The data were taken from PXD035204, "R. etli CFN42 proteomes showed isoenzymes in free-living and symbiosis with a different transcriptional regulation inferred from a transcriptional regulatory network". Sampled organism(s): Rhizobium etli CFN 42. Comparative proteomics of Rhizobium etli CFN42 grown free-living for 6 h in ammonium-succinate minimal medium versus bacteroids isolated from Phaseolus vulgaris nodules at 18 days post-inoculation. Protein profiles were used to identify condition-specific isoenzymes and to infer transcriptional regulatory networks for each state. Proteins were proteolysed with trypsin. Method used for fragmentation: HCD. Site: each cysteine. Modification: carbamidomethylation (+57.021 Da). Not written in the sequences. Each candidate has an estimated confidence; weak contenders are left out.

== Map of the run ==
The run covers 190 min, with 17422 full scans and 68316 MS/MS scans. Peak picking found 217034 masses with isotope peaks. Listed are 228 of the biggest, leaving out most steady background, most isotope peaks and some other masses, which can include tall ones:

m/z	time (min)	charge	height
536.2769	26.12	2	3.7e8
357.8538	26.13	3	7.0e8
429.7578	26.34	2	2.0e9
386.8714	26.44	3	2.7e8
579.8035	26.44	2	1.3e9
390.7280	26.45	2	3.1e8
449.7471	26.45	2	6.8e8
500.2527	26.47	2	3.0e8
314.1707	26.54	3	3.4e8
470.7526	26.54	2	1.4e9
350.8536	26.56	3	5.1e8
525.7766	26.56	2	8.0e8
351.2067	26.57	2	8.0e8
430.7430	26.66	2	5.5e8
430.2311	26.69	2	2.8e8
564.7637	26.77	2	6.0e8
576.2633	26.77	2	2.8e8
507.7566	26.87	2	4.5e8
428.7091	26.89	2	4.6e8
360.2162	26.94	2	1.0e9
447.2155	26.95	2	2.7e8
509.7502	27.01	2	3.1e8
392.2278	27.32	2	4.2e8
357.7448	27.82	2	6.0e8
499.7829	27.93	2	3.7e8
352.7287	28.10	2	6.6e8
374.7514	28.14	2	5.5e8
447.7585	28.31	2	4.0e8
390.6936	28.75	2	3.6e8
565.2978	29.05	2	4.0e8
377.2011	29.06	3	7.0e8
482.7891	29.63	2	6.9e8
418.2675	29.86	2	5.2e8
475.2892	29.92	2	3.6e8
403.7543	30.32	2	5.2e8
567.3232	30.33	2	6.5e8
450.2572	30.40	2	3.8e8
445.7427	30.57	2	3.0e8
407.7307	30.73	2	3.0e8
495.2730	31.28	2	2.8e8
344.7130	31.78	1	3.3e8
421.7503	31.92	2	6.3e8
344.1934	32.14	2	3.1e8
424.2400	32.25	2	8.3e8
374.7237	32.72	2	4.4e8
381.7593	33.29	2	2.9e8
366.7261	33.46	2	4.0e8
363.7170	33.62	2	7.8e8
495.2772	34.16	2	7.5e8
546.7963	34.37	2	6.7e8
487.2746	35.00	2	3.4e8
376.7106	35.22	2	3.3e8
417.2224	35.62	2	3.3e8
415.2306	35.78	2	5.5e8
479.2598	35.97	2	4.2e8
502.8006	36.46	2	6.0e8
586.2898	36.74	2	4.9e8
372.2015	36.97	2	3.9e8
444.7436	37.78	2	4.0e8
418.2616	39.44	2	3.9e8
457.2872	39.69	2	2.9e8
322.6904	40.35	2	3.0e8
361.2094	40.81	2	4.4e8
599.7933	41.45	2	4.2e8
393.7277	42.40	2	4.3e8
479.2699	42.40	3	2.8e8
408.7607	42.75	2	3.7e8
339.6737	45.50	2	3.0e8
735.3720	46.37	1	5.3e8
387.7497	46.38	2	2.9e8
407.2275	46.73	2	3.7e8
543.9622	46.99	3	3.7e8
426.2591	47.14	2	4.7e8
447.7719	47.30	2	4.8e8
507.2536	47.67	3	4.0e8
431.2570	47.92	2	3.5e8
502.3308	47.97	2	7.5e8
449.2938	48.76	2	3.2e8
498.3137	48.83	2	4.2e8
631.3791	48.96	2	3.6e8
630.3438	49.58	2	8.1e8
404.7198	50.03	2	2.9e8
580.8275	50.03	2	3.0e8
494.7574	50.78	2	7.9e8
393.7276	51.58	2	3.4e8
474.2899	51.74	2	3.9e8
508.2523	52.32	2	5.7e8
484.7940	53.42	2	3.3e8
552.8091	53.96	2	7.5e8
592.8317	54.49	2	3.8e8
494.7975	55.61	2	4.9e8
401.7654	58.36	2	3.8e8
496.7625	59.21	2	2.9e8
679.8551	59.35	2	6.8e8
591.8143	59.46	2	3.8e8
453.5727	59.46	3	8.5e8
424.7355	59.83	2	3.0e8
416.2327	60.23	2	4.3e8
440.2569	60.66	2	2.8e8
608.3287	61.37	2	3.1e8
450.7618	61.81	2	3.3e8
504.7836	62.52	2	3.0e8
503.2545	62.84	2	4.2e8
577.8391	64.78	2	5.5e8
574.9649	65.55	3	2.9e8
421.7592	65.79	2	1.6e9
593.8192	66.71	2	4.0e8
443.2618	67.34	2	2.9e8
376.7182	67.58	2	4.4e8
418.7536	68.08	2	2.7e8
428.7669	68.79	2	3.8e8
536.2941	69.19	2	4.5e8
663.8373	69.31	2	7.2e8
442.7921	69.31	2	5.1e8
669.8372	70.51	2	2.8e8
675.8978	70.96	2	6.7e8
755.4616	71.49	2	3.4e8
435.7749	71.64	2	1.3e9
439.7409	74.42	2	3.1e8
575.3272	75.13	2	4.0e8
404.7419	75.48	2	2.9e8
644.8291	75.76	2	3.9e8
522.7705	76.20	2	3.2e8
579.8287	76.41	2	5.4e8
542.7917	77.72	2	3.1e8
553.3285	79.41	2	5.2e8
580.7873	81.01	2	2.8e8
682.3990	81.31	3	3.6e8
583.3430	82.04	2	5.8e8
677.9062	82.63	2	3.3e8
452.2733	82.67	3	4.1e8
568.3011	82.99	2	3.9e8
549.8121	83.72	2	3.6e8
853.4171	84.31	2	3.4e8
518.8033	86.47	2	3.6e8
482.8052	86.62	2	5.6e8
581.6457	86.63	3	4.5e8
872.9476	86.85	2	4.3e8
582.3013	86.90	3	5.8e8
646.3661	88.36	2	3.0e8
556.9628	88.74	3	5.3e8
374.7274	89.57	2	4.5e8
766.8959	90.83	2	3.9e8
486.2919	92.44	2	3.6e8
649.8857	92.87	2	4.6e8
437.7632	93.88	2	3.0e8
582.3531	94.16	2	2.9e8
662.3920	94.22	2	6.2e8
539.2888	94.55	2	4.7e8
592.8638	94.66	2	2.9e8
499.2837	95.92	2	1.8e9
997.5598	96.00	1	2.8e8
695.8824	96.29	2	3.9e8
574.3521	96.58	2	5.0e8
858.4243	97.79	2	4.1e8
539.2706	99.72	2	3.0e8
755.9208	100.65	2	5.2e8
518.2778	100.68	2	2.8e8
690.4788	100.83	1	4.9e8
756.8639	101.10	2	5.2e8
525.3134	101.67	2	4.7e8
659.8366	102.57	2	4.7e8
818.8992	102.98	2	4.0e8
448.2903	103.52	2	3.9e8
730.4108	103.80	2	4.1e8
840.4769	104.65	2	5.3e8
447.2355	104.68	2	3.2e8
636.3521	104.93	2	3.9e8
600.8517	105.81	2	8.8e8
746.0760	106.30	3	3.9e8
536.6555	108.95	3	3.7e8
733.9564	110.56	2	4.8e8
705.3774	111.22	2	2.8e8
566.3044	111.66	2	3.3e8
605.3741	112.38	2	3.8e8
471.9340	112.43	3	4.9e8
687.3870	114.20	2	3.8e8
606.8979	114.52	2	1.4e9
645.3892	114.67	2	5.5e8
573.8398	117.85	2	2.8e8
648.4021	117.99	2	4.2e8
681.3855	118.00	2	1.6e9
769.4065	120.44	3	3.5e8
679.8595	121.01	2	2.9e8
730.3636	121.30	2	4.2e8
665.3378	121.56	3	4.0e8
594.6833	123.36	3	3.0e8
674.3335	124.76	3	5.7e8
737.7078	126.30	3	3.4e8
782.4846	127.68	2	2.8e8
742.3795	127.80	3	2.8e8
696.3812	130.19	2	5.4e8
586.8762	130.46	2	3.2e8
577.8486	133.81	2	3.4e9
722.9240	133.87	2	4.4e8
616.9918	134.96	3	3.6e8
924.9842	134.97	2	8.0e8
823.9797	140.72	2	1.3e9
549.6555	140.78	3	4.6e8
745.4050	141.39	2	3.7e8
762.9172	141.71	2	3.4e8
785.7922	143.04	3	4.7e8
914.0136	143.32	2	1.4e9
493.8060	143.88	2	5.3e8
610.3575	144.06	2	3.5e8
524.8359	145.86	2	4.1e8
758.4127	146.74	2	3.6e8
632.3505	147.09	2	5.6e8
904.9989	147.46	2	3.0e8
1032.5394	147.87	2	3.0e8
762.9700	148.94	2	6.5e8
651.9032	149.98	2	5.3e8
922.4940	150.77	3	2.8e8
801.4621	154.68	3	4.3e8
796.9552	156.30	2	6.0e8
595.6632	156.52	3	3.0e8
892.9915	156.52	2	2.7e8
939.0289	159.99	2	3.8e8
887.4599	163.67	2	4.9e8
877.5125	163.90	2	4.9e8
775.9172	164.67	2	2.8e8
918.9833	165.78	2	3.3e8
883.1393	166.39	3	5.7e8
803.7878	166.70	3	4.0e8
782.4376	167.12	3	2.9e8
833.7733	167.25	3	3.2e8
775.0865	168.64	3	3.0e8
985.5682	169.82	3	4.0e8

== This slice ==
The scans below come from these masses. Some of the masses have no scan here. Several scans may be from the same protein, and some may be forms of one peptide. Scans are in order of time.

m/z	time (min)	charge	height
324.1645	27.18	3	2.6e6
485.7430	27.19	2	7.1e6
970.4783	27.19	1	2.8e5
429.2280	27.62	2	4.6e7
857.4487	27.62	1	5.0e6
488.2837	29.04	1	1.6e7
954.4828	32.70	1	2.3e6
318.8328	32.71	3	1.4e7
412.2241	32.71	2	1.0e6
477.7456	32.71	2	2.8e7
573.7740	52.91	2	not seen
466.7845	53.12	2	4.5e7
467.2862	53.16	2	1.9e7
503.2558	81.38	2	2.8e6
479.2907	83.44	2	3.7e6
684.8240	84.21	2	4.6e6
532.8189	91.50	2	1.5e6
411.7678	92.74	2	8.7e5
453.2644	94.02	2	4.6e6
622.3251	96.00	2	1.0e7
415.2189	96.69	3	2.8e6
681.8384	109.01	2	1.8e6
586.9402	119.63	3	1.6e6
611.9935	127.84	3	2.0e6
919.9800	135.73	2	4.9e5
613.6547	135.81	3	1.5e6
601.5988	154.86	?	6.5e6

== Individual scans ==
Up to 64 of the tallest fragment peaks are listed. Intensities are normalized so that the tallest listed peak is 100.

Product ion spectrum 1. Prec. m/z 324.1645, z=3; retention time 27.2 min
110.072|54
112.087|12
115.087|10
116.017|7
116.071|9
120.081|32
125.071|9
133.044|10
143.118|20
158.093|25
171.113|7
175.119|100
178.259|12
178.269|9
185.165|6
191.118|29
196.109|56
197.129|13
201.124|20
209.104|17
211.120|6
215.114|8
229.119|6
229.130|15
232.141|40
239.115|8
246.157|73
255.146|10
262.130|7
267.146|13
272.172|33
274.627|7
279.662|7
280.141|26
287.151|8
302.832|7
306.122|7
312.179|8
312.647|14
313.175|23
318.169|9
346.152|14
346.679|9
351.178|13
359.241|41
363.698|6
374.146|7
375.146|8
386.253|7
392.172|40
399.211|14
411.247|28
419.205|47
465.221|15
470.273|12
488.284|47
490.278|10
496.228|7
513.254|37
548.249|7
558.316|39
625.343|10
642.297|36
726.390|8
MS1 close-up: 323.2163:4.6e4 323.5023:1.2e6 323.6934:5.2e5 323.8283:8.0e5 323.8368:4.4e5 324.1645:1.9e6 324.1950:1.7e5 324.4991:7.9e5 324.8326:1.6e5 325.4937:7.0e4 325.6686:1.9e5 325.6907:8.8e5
Peptide: M(ox)PTHEIAR
ID confidence: 0.99
Next best: none close
Fragment matches:
* 175.119 = y1+
* 246.157 = y2+
* 359.241 = y3+
* 488.284 = y4+
* 625.343 = y5+
* 313.175 = y5++
* 726.390 = y6+
* 363.698 = y6++
* 158.093 = y1-NH3+
* 229.130 = y2-NH3+
* 470.273 = y4-H2O+
* 419.205 = b4-CH4SO+
* 548.249 = b5-CH4SO+
* 302.832 = p-CH4SO+++
* 110.072 = imm. H
* 112.087 = imm. R-NH3

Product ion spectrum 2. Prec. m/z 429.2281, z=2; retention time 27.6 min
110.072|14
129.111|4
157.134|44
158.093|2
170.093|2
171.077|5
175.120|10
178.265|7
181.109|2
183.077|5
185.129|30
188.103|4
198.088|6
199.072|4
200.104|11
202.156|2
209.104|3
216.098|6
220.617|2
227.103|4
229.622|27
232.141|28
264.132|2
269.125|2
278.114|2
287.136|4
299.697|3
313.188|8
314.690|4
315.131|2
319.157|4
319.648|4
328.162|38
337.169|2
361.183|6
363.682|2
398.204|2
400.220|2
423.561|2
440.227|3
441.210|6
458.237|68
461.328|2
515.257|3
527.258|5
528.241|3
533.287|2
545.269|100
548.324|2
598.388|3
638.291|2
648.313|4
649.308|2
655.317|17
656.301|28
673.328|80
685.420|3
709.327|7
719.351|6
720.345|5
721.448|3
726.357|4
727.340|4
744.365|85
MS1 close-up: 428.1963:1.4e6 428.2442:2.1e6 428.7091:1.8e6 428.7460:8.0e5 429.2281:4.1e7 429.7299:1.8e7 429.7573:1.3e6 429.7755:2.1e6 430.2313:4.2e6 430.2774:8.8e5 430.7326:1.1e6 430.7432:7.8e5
Peptide: IAQSPEGR
ID confidence: 0.99
Next best: none close
Fragment matches:
* 175.120 = y1+
* 232.141 = y2+
* 361.183 = y3+
* 458.237 = y4+
* 229.622 = y4++
* 545.269 = y5+
* 673.328 = y6+
* 337.169 = y6++
* 744.365 = y7+
* 185.129 = b2+
* 313.188 = b3+
* 400.220 = b4+
* 158.093 = y1-NH3+
* 440.227 = y4-H2O+
* 441.210 = y4-NH3+
* 220.617 = y4-H2O++
* 527.258 = y5-H2O+
* 528.241 = y5-NH3+
* 264.132 = y5-H2O++
* 655.317 = y6-H2O+
* 656.301 = y6-NH3+
* 328.162 = y6-H2O++
* 726.357 = y7-H2O+
* 727.340 = y7-NH3+
* 363.682 = y7-H2O++
* 157.134 = a2+
* 188.103 = int QS-CO
* 198.088 = int QS-H2O
* 200.104 = int AQ
* 216.098 = int QS
* 227.103 = int PE
* 269.125 = int AQS-H2O
* 287.136 = int AQS

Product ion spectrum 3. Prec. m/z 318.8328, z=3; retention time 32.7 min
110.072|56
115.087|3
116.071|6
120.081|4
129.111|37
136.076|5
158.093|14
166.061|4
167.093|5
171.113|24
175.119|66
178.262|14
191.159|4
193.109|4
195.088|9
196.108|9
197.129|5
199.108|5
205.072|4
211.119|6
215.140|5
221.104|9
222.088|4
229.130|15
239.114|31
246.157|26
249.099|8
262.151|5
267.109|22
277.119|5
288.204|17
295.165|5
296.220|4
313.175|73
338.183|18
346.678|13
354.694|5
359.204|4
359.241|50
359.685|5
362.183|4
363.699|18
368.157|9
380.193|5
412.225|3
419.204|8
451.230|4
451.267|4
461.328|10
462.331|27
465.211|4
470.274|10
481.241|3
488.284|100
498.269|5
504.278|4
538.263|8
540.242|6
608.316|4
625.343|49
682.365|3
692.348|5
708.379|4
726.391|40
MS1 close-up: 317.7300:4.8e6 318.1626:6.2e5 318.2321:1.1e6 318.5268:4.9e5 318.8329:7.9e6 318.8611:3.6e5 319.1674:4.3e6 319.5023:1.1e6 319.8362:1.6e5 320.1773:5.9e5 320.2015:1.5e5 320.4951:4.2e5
Relative to scan 1, this peptide measures about 16.00 Da lighter. Shared peaks include scan 1's y1+, y2+, y3+, y4+, y5+, y5++, y6+ and y6++.
Peptide: MPTHEIAR
ID confidence: 0.99
Next best: none close
Fragment matches:
* 175.119 = y1+
* 246.157 = y2+
* 359.241 = y3+
* 488.284 = y4+
* 625.343 = y5+
* 313.175 = y5++
* 726.391 = y6+
* 363.699 = y6++
* 412.225 = y7++
* 158.093 = y1-NH3+
* 229.130 = y2-NH3+
* 470.274 = y4-H2O+
* 608.316 = y5-NH3+
* 708.379 = y6-H2O+
* 354.694 = y6-H2O++
* 171.113 = int PT-CO
* 199.108 = int PT
* 211.119 = int TH-CO
* 221.104 = int TH-H2O
* 239.114 = int TH
* 249.099 = int HE-H2O
* 267.109 = int HE
* 362.183 = int HEI-H2O
* 368.157 = int THE
* 380.193 = int HEI
* 451.230 = int HEIA
* 465.211 = int PTHE
* 481.241 = int THEI
* 110.072 = imm. H

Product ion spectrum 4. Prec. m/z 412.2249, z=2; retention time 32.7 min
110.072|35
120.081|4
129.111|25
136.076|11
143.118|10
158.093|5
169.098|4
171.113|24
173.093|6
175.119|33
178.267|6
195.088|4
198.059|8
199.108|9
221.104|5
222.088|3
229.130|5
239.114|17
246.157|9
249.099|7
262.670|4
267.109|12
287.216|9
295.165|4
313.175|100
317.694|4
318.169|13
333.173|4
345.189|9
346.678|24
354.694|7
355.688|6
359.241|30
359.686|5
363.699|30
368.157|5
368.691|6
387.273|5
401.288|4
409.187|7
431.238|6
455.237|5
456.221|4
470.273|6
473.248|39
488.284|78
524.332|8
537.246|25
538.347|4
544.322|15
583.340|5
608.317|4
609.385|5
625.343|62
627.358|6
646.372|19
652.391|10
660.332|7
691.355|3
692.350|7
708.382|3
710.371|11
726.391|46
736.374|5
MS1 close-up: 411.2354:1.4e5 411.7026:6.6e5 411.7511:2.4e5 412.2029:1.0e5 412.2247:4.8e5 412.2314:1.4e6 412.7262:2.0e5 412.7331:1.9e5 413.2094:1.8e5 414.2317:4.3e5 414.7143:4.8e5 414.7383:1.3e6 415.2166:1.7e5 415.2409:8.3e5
Against scan 3, the neutral mass is about 131.04 Da lighter. The two peak together, so the shorter may have broken off the longer in the ion source. Shared peaks include that scan's y1+, y2+, y3+, y4+, y5+, y5++, y6+ and y6++.
Peptide: PTHEIAR
ID confidence: 0.99
Next best: none close
Fragment matches:
* 175.119 = y1+
* 246.157 = y2+
* 359.241 = y3+
* 488.284 = y4+
* 625.343 = y5+
* 313.175 = y5++
* 726.391 = y6+
* 363.699 = y6++
* 199.108 = b2+
* 158.093 = y1-NH3+
* 229.130 = y2-NH3+
* 470.273 = y4-H2O+
* 608.317 = y5-NH3+
* 708.382 = y6-H2O+
* 354.694 = y6-H2O++
* 171.113 = a2+
* 221.104 = int TH-H2O
* 239.114 = int TH
* 249.099 = int HE-H2O
* 267.109 = int HE
* 368.157 = int THE
* 110.072 = imm. H

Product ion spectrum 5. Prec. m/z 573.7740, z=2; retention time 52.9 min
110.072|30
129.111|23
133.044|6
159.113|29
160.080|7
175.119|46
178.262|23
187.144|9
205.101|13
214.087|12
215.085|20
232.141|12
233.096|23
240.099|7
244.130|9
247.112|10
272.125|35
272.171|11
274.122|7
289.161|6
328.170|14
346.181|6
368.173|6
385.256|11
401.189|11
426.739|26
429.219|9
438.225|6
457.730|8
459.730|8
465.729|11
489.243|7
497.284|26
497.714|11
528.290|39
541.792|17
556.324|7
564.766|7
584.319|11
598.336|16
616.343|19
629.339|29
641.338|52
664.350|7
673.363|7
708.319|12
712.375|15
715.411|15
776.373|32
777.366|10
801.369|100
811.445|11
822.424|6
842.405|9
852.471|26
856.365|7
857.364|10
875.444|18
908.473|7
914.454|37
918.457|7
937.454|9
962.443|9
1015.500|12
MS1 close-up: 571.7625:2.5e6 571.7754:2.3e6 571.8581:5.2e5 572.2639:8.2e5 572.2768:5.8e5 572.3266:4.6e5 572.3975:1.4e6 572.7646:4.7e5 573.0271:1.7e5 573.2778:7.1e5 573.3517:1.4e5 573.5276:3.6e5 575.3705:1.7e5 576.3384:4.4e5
Peptide: MTICGSPQPR
ID confidence: 0.99
Next best: none close
Fragment matches:
* 175.119 = y1+
* 272.171 = y2+
* 497.284 = y4+
* 584.319 = y5+
* 641.338 = y6+
* 801.369 = y7+
* 401.189 = y7++
* 914.454 = y8+
* 457.730 = y8++
* 1015.500 = y9+
* 233.096 = b2+
* 346.181 = b3+
* 215.085 = b2-H2O+
* 328.170 = b3-H2O+
* 857.364 = b8-H2O+
* 205.101 = a2+
* 564.766 = p-H2O++
* 133.044 = imm. C(cam)

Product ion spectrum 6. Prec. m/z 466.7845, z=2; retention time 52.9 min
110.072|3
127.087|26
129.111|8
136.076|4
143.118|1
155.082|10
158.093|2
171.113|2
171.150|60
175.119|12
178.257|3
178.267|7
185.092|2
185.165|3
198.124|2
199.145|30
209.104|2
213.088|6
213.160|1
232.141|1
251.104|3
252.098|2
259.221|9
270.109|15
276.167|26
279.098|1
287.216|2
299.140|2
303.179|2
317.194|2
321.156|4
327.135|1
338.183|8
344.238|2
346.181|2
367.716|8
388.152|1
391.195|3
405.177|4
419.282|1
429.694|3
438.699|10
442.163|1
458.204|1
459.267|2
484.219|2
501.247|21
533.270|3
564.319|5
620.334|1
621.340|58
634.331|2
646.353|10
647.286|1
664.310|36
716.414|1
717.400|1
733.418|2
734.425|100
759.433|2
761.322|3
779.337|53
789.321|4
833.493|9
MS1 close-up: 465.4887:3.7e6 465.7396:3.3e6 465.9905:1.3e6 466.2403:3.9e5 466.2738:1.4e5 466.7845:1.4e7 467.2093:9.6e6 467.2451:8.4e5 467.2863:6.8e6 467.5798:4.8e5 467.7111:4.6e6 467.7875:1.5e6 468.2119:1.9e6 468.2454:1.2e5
Peptide: VVIIFEGR
ID confidence: 0.55
Next best: none close
Fragment matches:
* 175.119 = y1+
* 232.141 = y2+
* 621.340 = y5+
* 734.425 = y6+
* 367.716 = y6++
* 833.493 = y7+
* 199.145 = b2+
* 158.093 = y1-NH3+
* 716.414 = y6-H2O+
* 717.400 = y6-NH3+
* 171.150 = a2+
* 185.165 = int VI-CO
* 213.160 = int VI
Probable second peptide in the scan: GPDYYYR/2 at m/z 467.21, with b2+ 155.082, b3+ 270.109, y2+ 338.183, y3+ 501.247, y4+ 664.310, y5+ 779.337

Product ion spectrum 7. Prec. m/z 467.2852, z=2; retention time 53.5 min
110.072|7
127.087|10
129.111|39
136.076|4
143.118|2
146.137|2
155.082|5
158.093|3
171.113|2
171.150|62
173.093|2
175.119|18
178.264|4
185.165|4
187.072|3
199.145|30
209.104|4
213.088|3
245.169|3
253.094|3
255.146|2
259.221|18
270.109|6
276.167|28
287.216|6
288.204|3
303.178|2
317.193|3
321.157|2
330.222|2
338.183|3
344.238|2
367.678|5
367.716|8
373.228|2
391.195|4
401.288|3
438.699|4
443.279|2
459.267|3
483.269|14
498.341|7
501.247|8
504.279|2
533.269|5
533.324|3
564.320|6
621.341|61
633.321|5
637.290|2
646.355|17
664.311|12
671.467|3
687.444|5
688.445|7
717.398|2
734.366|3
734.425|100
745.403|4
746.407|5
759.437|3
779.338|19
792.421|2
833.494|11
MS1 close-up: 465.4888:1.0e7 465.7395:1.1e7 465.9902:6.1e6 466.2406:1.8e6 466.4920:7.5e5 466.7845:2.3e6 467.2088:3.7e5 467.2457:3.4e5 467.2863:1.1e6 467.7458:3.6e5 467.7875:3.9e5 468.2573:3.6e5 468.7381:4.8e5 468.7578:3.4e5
Peptide: VVIIFEGR as its M+1 isotope
ID confidence: 0.90
Next best: none close
Fragment matches:
* 175.119 = y1+
* 621.341 = y5+
* 734.425 = y6+
* 367.716 = y6++
* 833.494 = y7+
* 199.145 = b2+
* 158.093 = y1-NH3+
* 717.398 = y6-NH3+
* 171.150 = a2+
* 187.072 = int EG

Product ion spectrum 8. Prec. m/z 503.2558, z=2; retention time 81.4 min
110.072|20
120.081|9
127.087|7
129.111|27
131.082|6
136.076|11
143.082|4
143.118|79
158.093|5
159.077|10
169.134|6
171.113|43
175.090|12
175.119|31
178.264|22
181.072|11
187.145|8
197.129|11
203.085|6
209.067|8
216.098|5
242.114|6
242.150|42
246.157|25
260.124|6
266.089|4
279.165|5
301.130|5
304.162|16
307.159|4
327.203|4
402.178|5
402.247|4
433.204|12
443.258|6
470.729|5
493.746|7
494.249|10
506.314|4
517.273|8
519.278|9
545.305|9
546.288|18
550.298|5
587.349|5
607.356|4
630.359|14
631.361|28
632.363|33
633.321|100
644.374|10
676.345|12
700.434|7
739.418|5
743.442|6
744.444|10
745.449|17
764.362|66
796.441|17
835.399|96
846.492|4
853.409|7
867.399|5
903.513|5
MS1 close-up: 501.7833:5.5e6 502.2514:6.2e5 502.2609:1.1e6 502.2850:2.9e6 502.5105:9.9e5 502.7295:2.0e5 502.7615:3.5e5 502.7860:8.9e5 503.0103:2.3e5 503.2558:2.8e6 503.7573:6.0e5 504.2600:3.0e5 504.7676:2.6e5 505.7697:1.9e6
Peptide: GLAMSLEER
ID confidence: 0.50
Next best: GLAMSIEER (confidence 0.50)
These differ only by I and L, which have the same mass.
Fragment matches (best match):
* 175.119 = y1+
* 304.162 = y2+
* 433.204 = y3+
* 546.288 = y4+
* 633.321 = y5+
* 764.362 = y6+
* 835.399 = y7+
* 171.113 = b2+
* 242.150 = b3+
* 158.093 = y1-NH3+
* 143.118 = a2+
* 494.249 = p-H2O++
* 175.090 = int AM-CO
* 203.085 = int AM
Probable second peptide in the scan: TGTIIDNIR/2 at m/z 501.78, with b2+ 159.077, b3+ 260.124, y3+ 402.247, y4+ 517.273, y5+ 630.359, y6+ 743.442

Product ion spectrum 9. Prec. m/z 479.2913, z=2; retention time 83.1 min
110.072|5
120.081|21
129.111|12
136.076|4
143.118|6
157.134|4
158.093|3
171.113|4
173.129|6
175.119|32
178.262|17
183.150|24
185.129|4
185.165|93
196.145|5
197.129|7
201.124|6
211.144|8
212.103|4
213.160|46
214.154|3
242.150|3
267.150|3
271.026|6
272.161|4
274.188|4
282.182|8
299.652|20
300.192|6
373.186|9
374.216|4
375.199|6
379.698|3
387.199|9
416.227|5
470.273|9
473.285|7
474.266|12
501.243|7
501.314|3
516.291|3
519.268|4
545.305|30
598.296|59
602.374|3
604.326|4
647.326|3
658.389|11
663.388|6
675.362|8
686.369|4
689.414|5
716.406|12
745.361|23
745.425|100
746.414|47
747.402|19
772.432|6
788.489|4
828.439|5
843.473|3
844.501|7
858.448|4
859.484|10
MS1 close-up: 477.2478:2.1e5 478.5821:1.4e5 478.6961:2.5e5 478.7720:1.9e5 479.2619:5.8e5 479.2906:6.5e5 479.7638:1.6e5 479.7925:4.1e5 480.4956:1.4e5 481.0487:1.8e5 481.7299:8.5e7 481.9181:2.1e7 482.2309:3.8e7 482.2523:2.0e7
Peptide: LVSLAVAER
ID confidence: 0.99
Next best: none close
Fragment matches:
* 175.119 = y1+
* 375.199 = y3+
* 474.266 = y4+
* 545.305 = y5+
* 658.389 = y6+
* 745.425 = y7+
* 213.160 = b2+
* 300.192 = b3+
* 158.093 = y1-NH3+
* 282.182 = b3-H2O+
* 185.165 = a2+
* 143.118 = int AV-CO
* 157.134 = int LA-CO
* 171.113 = int AV
* 173.129 = int SL-CO
* 185.129 = int LA
* 201.124 = int SL
* 242.150 = int AVA
* 272.161 = int SLA

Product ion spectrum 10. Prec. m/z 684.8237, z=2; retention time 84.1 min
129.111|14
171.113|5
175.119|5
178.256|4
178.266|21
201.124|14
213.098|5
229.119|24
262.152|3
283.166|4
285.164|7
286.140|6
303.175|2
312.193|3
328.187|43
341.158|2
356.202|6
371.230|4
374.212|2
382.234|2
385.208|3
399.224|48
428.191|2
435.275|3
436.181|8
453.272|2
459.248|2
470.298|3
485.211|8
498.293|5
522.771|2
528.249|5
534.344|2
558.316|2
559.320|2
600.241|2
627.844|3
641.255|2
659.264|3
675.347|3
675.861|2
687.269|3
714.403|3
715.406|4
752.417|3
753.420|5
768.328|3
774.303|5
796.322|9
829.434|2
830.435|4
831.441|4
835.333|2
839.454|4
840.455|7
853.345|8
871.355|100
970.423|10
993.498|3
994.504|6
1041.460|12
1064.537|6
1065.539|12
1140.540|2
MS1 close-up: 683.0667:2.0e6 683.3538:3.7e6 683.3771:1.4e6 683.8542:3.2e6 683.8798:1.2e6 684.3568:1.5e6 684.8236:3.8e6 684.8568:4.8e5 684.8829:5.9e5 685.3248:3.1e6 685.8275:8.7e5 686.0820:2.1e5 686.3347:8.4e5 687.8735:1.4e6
Peptide: DLVAVPSSDGSGAHG
ID confidence: 0.99
Next best: none close
Fragment matches:
* 213.098 = y2+
* 341.158 = y4+
* 428.191 = y5+
* 485.211 = y6+
* 600.241 = y7+
* 687.269 = y8+
* 774.303 = y9+
* 871.355 = y10+
* 436.181 = y10++
* 970.423 = y11+
* 1041.460 = y12+
* 1140.540 = y13+
* 229.119 = b2+
* 328.187 = b3+
* 399.224 = b4+
* 498.293 = b5+
* 853.345 = y10-H2O+
* 201.124 = a2+
* 371.230 = a4+
* 470.298 = a5+
* 171.113 = int VA

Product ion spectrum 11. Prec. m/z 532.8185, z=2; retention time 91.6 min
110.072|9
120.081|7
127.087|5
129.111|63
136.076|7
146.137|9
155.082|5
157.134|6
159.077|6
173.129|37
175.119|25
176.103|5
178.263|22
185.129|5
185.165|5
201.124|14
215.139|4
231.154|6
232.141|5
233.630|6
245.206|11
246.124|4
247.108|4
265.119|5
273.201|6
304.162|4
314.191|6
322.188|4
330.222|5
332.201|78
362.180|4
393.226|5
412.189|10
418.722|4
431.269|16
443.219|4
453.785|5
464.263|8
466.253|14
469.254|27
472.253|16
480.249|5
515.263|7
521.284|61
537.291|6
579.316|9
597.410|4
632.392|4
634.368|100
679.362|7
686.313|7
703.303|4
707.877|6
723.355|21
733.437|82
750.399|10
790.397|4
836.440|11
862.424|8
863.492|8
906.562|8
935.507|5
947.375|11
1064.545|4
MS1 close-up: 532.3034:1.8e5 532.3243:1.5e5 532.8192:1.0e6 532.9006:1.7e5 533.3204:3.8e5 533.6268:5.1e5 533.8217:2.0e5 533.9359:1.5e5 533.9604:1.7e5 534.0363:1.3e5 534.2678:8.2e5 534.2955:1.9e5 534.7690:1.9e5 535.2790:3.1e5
Peptide: no peptide assigned
A peptide near this m/z would explain some peaks: LAPGPVEVIGEAPHGR/3 at m/z 533.63, with y1+ 175.119, b2+ 185.129, y2+ 232.141, y4+ 466.253, y5+ 537.291, y7+ 723.355, y8+ 836.440, y9+ 935.507, y10+ 1064.545

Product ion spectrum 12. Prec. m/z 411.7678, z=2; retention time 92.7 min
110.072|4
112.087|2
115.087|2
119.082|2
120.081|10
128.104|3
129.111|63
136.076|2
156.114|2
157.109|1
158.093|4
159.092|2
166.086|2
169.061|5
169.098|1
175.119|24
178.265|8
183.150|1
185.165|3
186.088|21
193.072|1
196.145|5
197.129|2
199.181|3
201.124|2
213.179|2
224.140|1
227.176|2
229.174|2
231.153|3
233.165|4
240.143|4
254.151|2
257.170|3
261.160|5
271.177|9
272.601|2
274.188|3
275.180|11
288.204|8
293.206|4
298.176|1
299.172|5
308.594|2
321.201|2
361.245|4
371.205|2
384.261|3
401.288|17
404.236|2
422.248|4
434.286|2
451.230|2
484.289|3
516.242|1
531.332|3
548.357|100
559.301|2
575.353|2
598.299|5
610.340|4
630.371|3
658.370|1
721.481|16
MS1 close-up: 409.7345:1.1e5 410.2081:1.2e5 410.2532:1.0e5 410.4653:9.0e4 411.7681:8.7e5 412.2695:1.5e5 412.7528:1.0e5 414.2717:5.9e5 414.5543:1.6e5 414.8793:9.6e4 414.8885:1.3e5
Peptide: no reliable match

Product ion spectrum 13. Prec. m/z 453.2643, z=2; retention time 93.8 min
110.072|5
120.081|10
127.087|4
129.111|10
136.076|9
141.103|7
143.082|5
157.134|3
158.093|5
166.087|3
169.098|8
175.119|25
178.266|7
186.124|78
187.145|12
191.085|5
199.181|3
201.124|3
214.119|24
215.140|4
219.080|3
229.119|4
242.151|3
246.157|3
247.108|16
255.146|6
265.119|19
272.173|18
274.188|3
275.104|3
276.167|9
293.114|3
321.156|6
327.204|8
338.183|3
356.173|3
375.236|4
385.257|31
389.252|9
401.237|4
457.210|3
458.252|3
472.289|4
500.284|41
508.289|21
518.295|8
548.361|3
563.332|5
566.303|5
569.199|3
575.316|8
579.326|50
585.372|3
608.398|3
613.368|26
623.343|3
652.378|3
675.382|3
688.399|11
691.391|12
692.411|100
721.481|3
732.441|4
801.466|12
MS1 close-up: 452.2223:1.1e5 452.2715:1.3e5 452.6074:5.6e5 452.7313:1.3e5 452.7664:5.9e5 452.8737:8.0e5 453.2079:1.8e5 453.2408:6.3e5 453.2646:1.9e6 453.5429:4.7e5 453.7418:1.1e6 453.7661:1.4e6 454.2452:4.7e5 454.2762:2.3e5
Peptide: NVLAGLYR
ID confidence: 0.99
Next best: none close
Fragment matches:
* 175.119 = y1+
* 338.183 = y2+
* 508.289 = y4+
* 579.326 = y5+
* 692.411 = y6+
* 214.119 = b2+
* 327.204 = b3+
* 158.093 = y1-NH3+
* 321.156 = y2-NH3+
* 675.382 = y6-NH3+
* 186.124 = a2+
* 242.151 = int LAG
* 136.076 = imm. Y

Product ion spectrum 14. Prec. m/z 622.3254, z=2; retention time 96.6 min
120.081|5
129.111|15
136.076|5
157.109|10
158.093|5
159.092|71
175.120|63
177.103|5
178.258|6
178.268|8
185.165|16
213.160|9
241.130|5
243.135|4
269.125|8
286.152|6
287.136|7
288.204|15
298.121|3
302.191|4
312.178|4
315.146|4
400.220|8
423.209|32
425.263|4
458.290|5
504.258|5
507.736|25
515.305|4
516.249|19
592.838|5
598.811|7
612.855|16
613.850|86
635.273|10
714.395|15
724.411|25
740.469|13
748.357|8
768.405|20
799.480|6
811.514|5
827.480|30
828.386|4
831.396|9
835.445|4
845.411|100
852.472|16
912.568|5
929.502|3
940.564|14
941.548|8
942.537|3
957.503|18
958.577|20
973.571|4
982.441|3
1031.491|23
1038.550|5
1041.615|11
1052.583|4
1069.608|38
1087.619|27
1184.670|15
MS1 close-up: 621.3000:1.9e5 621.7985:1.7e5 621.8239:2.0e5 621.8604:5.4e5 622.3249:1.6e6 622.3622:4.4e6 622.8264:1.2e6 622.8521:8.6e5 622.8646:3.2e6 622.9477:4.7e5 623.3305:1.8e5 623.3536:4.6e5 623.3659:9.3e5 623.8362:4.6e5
Peptide: VLWPICHYR
ID confidence: 0.99
Next best: none close
Fragment matches:
* 175.120 = y1+
* 635.273 = y4+
* 748.357 = y5+
* 845.411 = y6+
* 423.209 = y6++
* 1031.491 = y7+
* 516.249 = y7++
* 213.160 = b2+
* 157.109 = y1-H2O+
* 158.093 = y1-NH3+
* 828.386 = y6-NH3+
* 507.736 = y7-NH3++
* 185.165 = a2+
* 136.076 = imm. Y
* 159.092 = imm. W
Probable second peptide in the scan: REFAPLIIER/2 at m/z 622.36, with b2+ 286.152, b4+ 504.258, b6+ 714.395, y6+ 740.469, b7+ 827.480, b8+ 940.564, y8+ 958.577, b9+ 1069.608, y9+ 1087.619

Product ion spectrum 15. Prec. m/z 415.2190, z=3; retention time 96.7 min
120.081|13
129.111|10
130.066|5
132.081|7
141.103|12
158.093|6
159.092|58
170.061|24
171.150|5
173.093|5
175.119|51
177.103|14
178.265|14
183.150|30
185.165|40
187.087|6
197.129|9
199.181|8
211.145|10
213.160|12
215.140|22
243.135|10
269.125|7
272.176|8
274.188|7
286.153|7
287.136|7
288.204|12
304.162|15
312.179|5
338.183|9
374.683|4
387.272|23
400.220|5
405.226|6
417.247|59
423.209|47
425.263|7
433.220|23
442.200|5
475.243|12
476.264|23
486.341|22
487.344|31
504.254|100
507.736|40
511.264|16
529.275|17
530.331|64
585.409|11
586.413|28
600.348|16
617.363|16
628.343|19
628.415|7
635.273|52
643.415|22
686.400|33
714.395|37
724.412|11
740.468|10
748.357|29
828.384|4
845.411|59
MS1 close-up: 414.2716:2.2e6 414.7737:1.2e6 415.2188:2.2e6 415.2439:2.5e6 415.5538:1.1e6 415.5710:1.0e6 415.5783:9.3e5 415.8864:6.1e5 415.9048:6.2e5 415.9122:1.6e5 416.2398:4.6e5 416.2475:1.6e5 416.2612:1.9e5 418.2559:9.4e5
The same neutral mass as scan 14, in a different charge state and at about the same time. The peaks in common include that scan's b2+, y1+, y4+, y5+, y6+ and y6++.
Peptide: VLWPICHYR
ID confidence: 0.99
Next best: none close
Fragment matches:
* 175.119 = y1+
* 338.183 = y2+
* 475.243 = y3+
* 635.273 = y4+
* 748.357 = y5+
* 374.683 = y5++
* 845.411 = y6+
* 423.209 = y6++
* 213.160 = b2+
* 158.093 = y1-NH3+
* 828.384 = y6-NH3+
* 507.736 = y7-NH3++
* 185.165 = a2+
* 159.092 = imm. W
Probable second peptide in the scan: REFAPLIIER/3 at m/z 415.24, with b2+ 286.153, y2+ 304.162, y3+ 417.247, b3+ 433.220, b4+ 504.254, y4+ 530.331, y5+ 643.415, b6+ 714.395, y6+ 740.468

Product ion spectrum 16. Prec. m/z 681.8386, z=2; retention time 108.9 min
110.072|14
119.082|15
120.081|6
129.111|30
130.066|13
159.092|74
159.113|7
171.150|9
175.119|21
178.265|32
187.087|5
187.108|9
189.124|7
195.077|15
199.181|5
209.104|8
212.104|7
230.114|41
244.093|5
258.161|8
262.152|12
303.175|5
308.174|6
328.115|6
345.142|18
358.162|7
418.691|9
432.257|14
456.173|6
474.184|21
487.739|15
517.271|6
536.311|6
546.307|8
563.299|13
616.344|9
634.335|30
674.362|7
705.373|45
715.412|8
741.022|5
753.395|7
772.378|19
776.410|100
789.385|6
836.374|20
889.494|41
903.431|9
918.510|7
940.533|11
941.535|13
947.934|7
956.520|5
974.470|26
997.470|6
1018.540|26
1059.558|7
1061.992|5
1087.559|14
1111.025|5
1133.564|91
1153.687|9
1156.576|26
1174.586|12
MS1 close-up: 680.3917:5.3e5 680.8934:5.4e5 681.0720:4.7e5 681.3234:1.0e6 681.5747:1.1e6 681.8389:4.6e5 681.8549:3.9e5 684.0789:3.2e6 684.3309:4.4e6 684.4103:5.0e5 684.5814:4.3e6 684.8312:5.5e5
Peptide: TQDEIAAAMGISR
ID confidence: 0.99
Next best: none close
Fragment matches:
* 175.119 = y1+
* 262.152 = y2+
* 432.257 = y4+
* 563.299 = y5+
* 634.335 = y6+
* 705.373 = y7+
* 776.410 = y8+
* 889.494 = y9+
* 1018.540 = y10+
* 1133.564 = y11+
* 230.114 = b2+
* 345.142 = b3+
* 474.184 = b4+
* 212.104 = b2-H2O+
* 328.115 = b3-NH3+
* 456.173 = b4-H2O+
* 244.093 = int QD
* 358.162 = int DEI

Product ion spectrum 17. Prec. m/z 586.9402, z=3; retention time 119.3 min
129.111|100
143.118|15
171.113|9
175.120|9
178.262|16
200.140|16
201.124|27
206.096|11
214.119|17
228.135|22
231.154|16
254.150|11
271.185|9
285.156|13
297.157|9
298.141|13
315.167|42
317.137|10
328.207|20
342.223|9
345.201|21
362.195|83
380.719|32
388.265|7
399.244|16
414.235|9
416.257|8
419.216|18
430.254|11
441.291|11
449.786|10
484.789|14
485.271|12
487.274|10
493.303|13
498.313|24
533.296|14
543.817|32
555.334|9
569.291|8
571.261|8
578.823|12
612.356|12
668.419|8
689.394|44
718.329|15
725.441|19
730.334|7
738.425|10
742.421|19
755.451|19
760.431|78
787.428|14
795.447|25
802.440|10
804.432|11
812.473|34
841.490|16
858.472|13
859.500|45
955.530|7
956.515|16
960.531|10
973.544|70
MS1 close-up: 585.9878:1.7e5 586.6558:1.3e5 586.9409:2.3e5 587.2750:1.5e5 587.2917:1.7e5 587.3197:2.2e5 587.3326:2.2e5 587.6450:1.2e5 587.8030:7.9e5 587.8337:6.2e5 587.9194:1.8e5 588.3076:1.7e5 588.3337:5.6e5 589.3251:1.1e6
Peptide: EGIGDDLGNGLFDSHGR
ID confidence: 0.90
Next best: none close
Fragment matches:
* 175.120 = y1+
* 571.261 = y5+
* 718.329 = y6+
* 730.334 = y14++

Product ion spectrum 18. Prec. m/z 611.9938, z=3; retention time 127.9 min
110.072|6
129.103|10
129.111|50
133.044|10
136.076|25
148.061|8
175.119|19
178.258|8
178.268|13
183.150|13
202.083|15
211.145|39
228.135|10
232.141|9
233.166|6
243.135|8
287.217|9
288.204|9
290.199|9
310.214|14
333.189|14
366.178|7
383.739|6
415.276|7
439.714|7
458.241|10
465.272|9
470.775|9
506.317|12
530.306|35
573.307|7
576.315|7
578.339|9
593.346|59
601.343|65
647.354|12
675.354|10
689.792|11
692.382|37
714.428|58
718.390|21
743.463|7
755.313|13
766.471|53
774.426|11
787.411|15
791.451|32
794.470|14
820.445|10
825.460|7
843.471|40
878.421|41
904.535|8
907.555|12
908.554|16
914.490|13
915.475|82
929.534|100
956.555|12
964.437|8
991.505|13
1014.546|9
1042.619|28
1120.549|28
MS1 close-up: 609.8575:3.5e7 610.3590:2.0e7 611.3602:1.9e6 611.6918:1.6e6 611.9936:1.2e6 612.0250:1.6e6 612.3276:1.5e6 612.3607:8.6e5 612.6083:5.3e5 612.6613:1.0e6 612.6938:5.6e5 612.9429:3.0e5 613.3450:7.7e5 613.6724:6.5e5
Peptide: LDHPIAACLELANQLR
ID confidence: 0.99
Next best: none close
Fragment matches:
* 175.119 = y1+
* 288.204 = y2+
* 530.306 = y4+
* 601.343 = y5+
* 714.428 = y6+
* 843.471 = y7+
* 956.555 = y8+
* 366.178 = b3+
* 576.315 = b5+
* 647.354 = b6+
* 718.390 = b7+
* 878.421 = b8+
* 439.714 = b8++
* 991.505 = b9+
* 1120.549 = b10+
* 825.460 = y7-H2O+
* 110.072 = imm. H
* 133.044 = imm. C(cam)

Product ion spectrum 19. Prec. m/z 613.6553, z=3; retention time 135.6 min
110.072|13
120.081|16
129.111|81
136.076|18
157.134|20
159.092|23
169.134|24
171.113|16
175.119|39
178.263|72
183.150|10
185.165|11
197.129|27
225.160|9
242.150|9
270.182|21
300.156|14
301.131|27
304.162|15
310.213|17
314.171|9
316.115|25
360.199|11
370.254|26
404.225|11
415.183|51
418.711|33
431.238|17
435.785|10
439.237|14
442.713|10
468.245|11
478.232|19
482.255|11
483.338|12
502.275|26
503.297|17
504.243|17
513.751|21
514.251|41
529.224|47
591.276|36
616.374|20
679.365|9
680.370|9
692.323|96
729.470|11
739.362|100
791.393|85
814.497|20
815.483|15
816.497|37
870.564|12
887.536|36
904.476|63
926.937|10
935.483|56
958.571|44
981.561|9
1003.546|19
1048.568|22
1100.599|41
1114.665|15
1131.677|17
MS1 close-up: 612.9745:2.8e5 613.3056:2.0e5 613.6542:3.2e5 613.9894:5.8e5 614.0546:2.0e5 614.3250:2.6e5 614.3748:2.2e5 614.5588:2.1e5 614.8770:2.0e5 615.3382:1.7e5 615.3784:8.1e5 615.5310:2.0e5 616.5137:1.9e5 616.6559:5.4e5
Peptide: HYPMPLPVLVTSAEER
ID confidence: 0.99
Next best: none close
Fragment matches:
* 175.119 = y1+
* 304.162 = y2+
* 504.243 = y4+
* 591.276 = y5+
* 692.323 = y6+
* 791.393 = y7+
* 904.476 = y8+
* 1003.546 = y9+
* 502.275 = y9++
* 1100.599 = y10+
* 301.131 = b2+
* 529.224 = b4+
* 739.362 = b6+
* 418.711 = b7++
* 935.483 = b8+
* 468.245 = b8++
* 1048.568 = b9+
* 169.134 = int PV-CO
* 197.129 = int PV
* 310.213 = int LPV
* 439.237 = int PMPL
* 110.072 = imm. H
* 136.076 = imm. Y

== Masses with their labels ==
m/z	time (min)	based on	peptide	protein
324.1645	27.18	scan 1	M(ox)PTHEIAR	braG
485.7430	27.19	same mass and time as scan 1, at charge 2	M(ox)PTHEIAR	braG
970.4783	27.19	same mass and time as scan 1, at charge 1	M(ox)PTHEIAR	braG
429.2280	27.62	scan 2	IAQSPEGR	braG
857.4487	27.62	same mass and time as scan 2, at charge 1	IAQSPEGR	braG
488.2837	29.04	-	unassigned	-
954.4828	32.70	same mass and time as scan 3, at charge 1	MPTHEIAR	braG
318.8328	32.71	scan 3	MPTHEIAR	braG
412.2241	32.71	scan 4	PTHEIAR	braG
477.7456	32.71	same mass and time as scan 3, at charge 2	MPTHEIAR	braG
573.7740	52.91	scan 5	MTICGSPQPR	braG
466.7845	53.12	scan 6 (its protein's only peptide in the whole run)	VVIIFEGR (uncertain)	ADP/GDP-polyphosphate phosphotransferase (B3PWP2), if the peptide is right (rests on one peptide)
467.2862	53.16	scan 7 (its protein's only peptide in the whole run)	VVIIFEGR as its M+1 isotope	ADP/GDP-polyphosphate phosphotransferase (B3PWP2) (rests on one peptide)
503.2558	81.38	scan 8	GLAMSLEER (I or L uncertain)	otsAch
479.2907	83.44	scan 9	LVSLAVAER	smoC
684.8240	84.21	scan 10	DLVAVPSSDGSGAHG	otsAch
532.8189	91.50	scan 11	unassigned	-
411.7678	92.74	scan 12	unassigned	-
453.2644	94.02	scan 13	NVLAGLYR	otsAch
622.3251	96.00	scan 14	VLWPICHYR	otsAch
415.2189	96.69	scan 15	VLWPICHYR	otsAch
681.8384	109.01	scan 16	TQDEIAAAMGISR	smoC
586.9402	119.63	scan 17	EGIGDDLGNGLFDSHGR	otsAch
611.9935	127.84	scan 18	LDHPIAACLELANQLR	smoC
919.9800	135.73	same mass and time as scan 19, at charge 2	HYPMPLPVLVTSAEER	smoC
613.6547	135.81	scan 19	HYPMPLPVLVTSAEER	smoC
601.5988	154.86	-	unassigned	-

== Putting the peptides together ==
- Scans 1, 2, 3, 4 and 5: 4 peptides of Amino acid ABC transporter, ATP-binding protein (braG, Q2K500). These scans cover residues 55-64, 78-85 and 88-95 of its 247 residues.
- Scans 8, 10, 13, 14, 15 and 17: 5 peptides of Trehalose-6-phosphate synthase (otsAch, Q2KCY9). These scans cover residues 87-95, 204-220, 347-354, 420-428 and 454-468 of its 468 residues.
- Scans 9, 16, 18 and 19: 4 peptides of Sorbitol/mannitol operon transcriptional regulator protein (smoC, Q2K3Z8). These scans cover residues 27-39, 45-53, 59-74 and 173-188 of its 317 residues.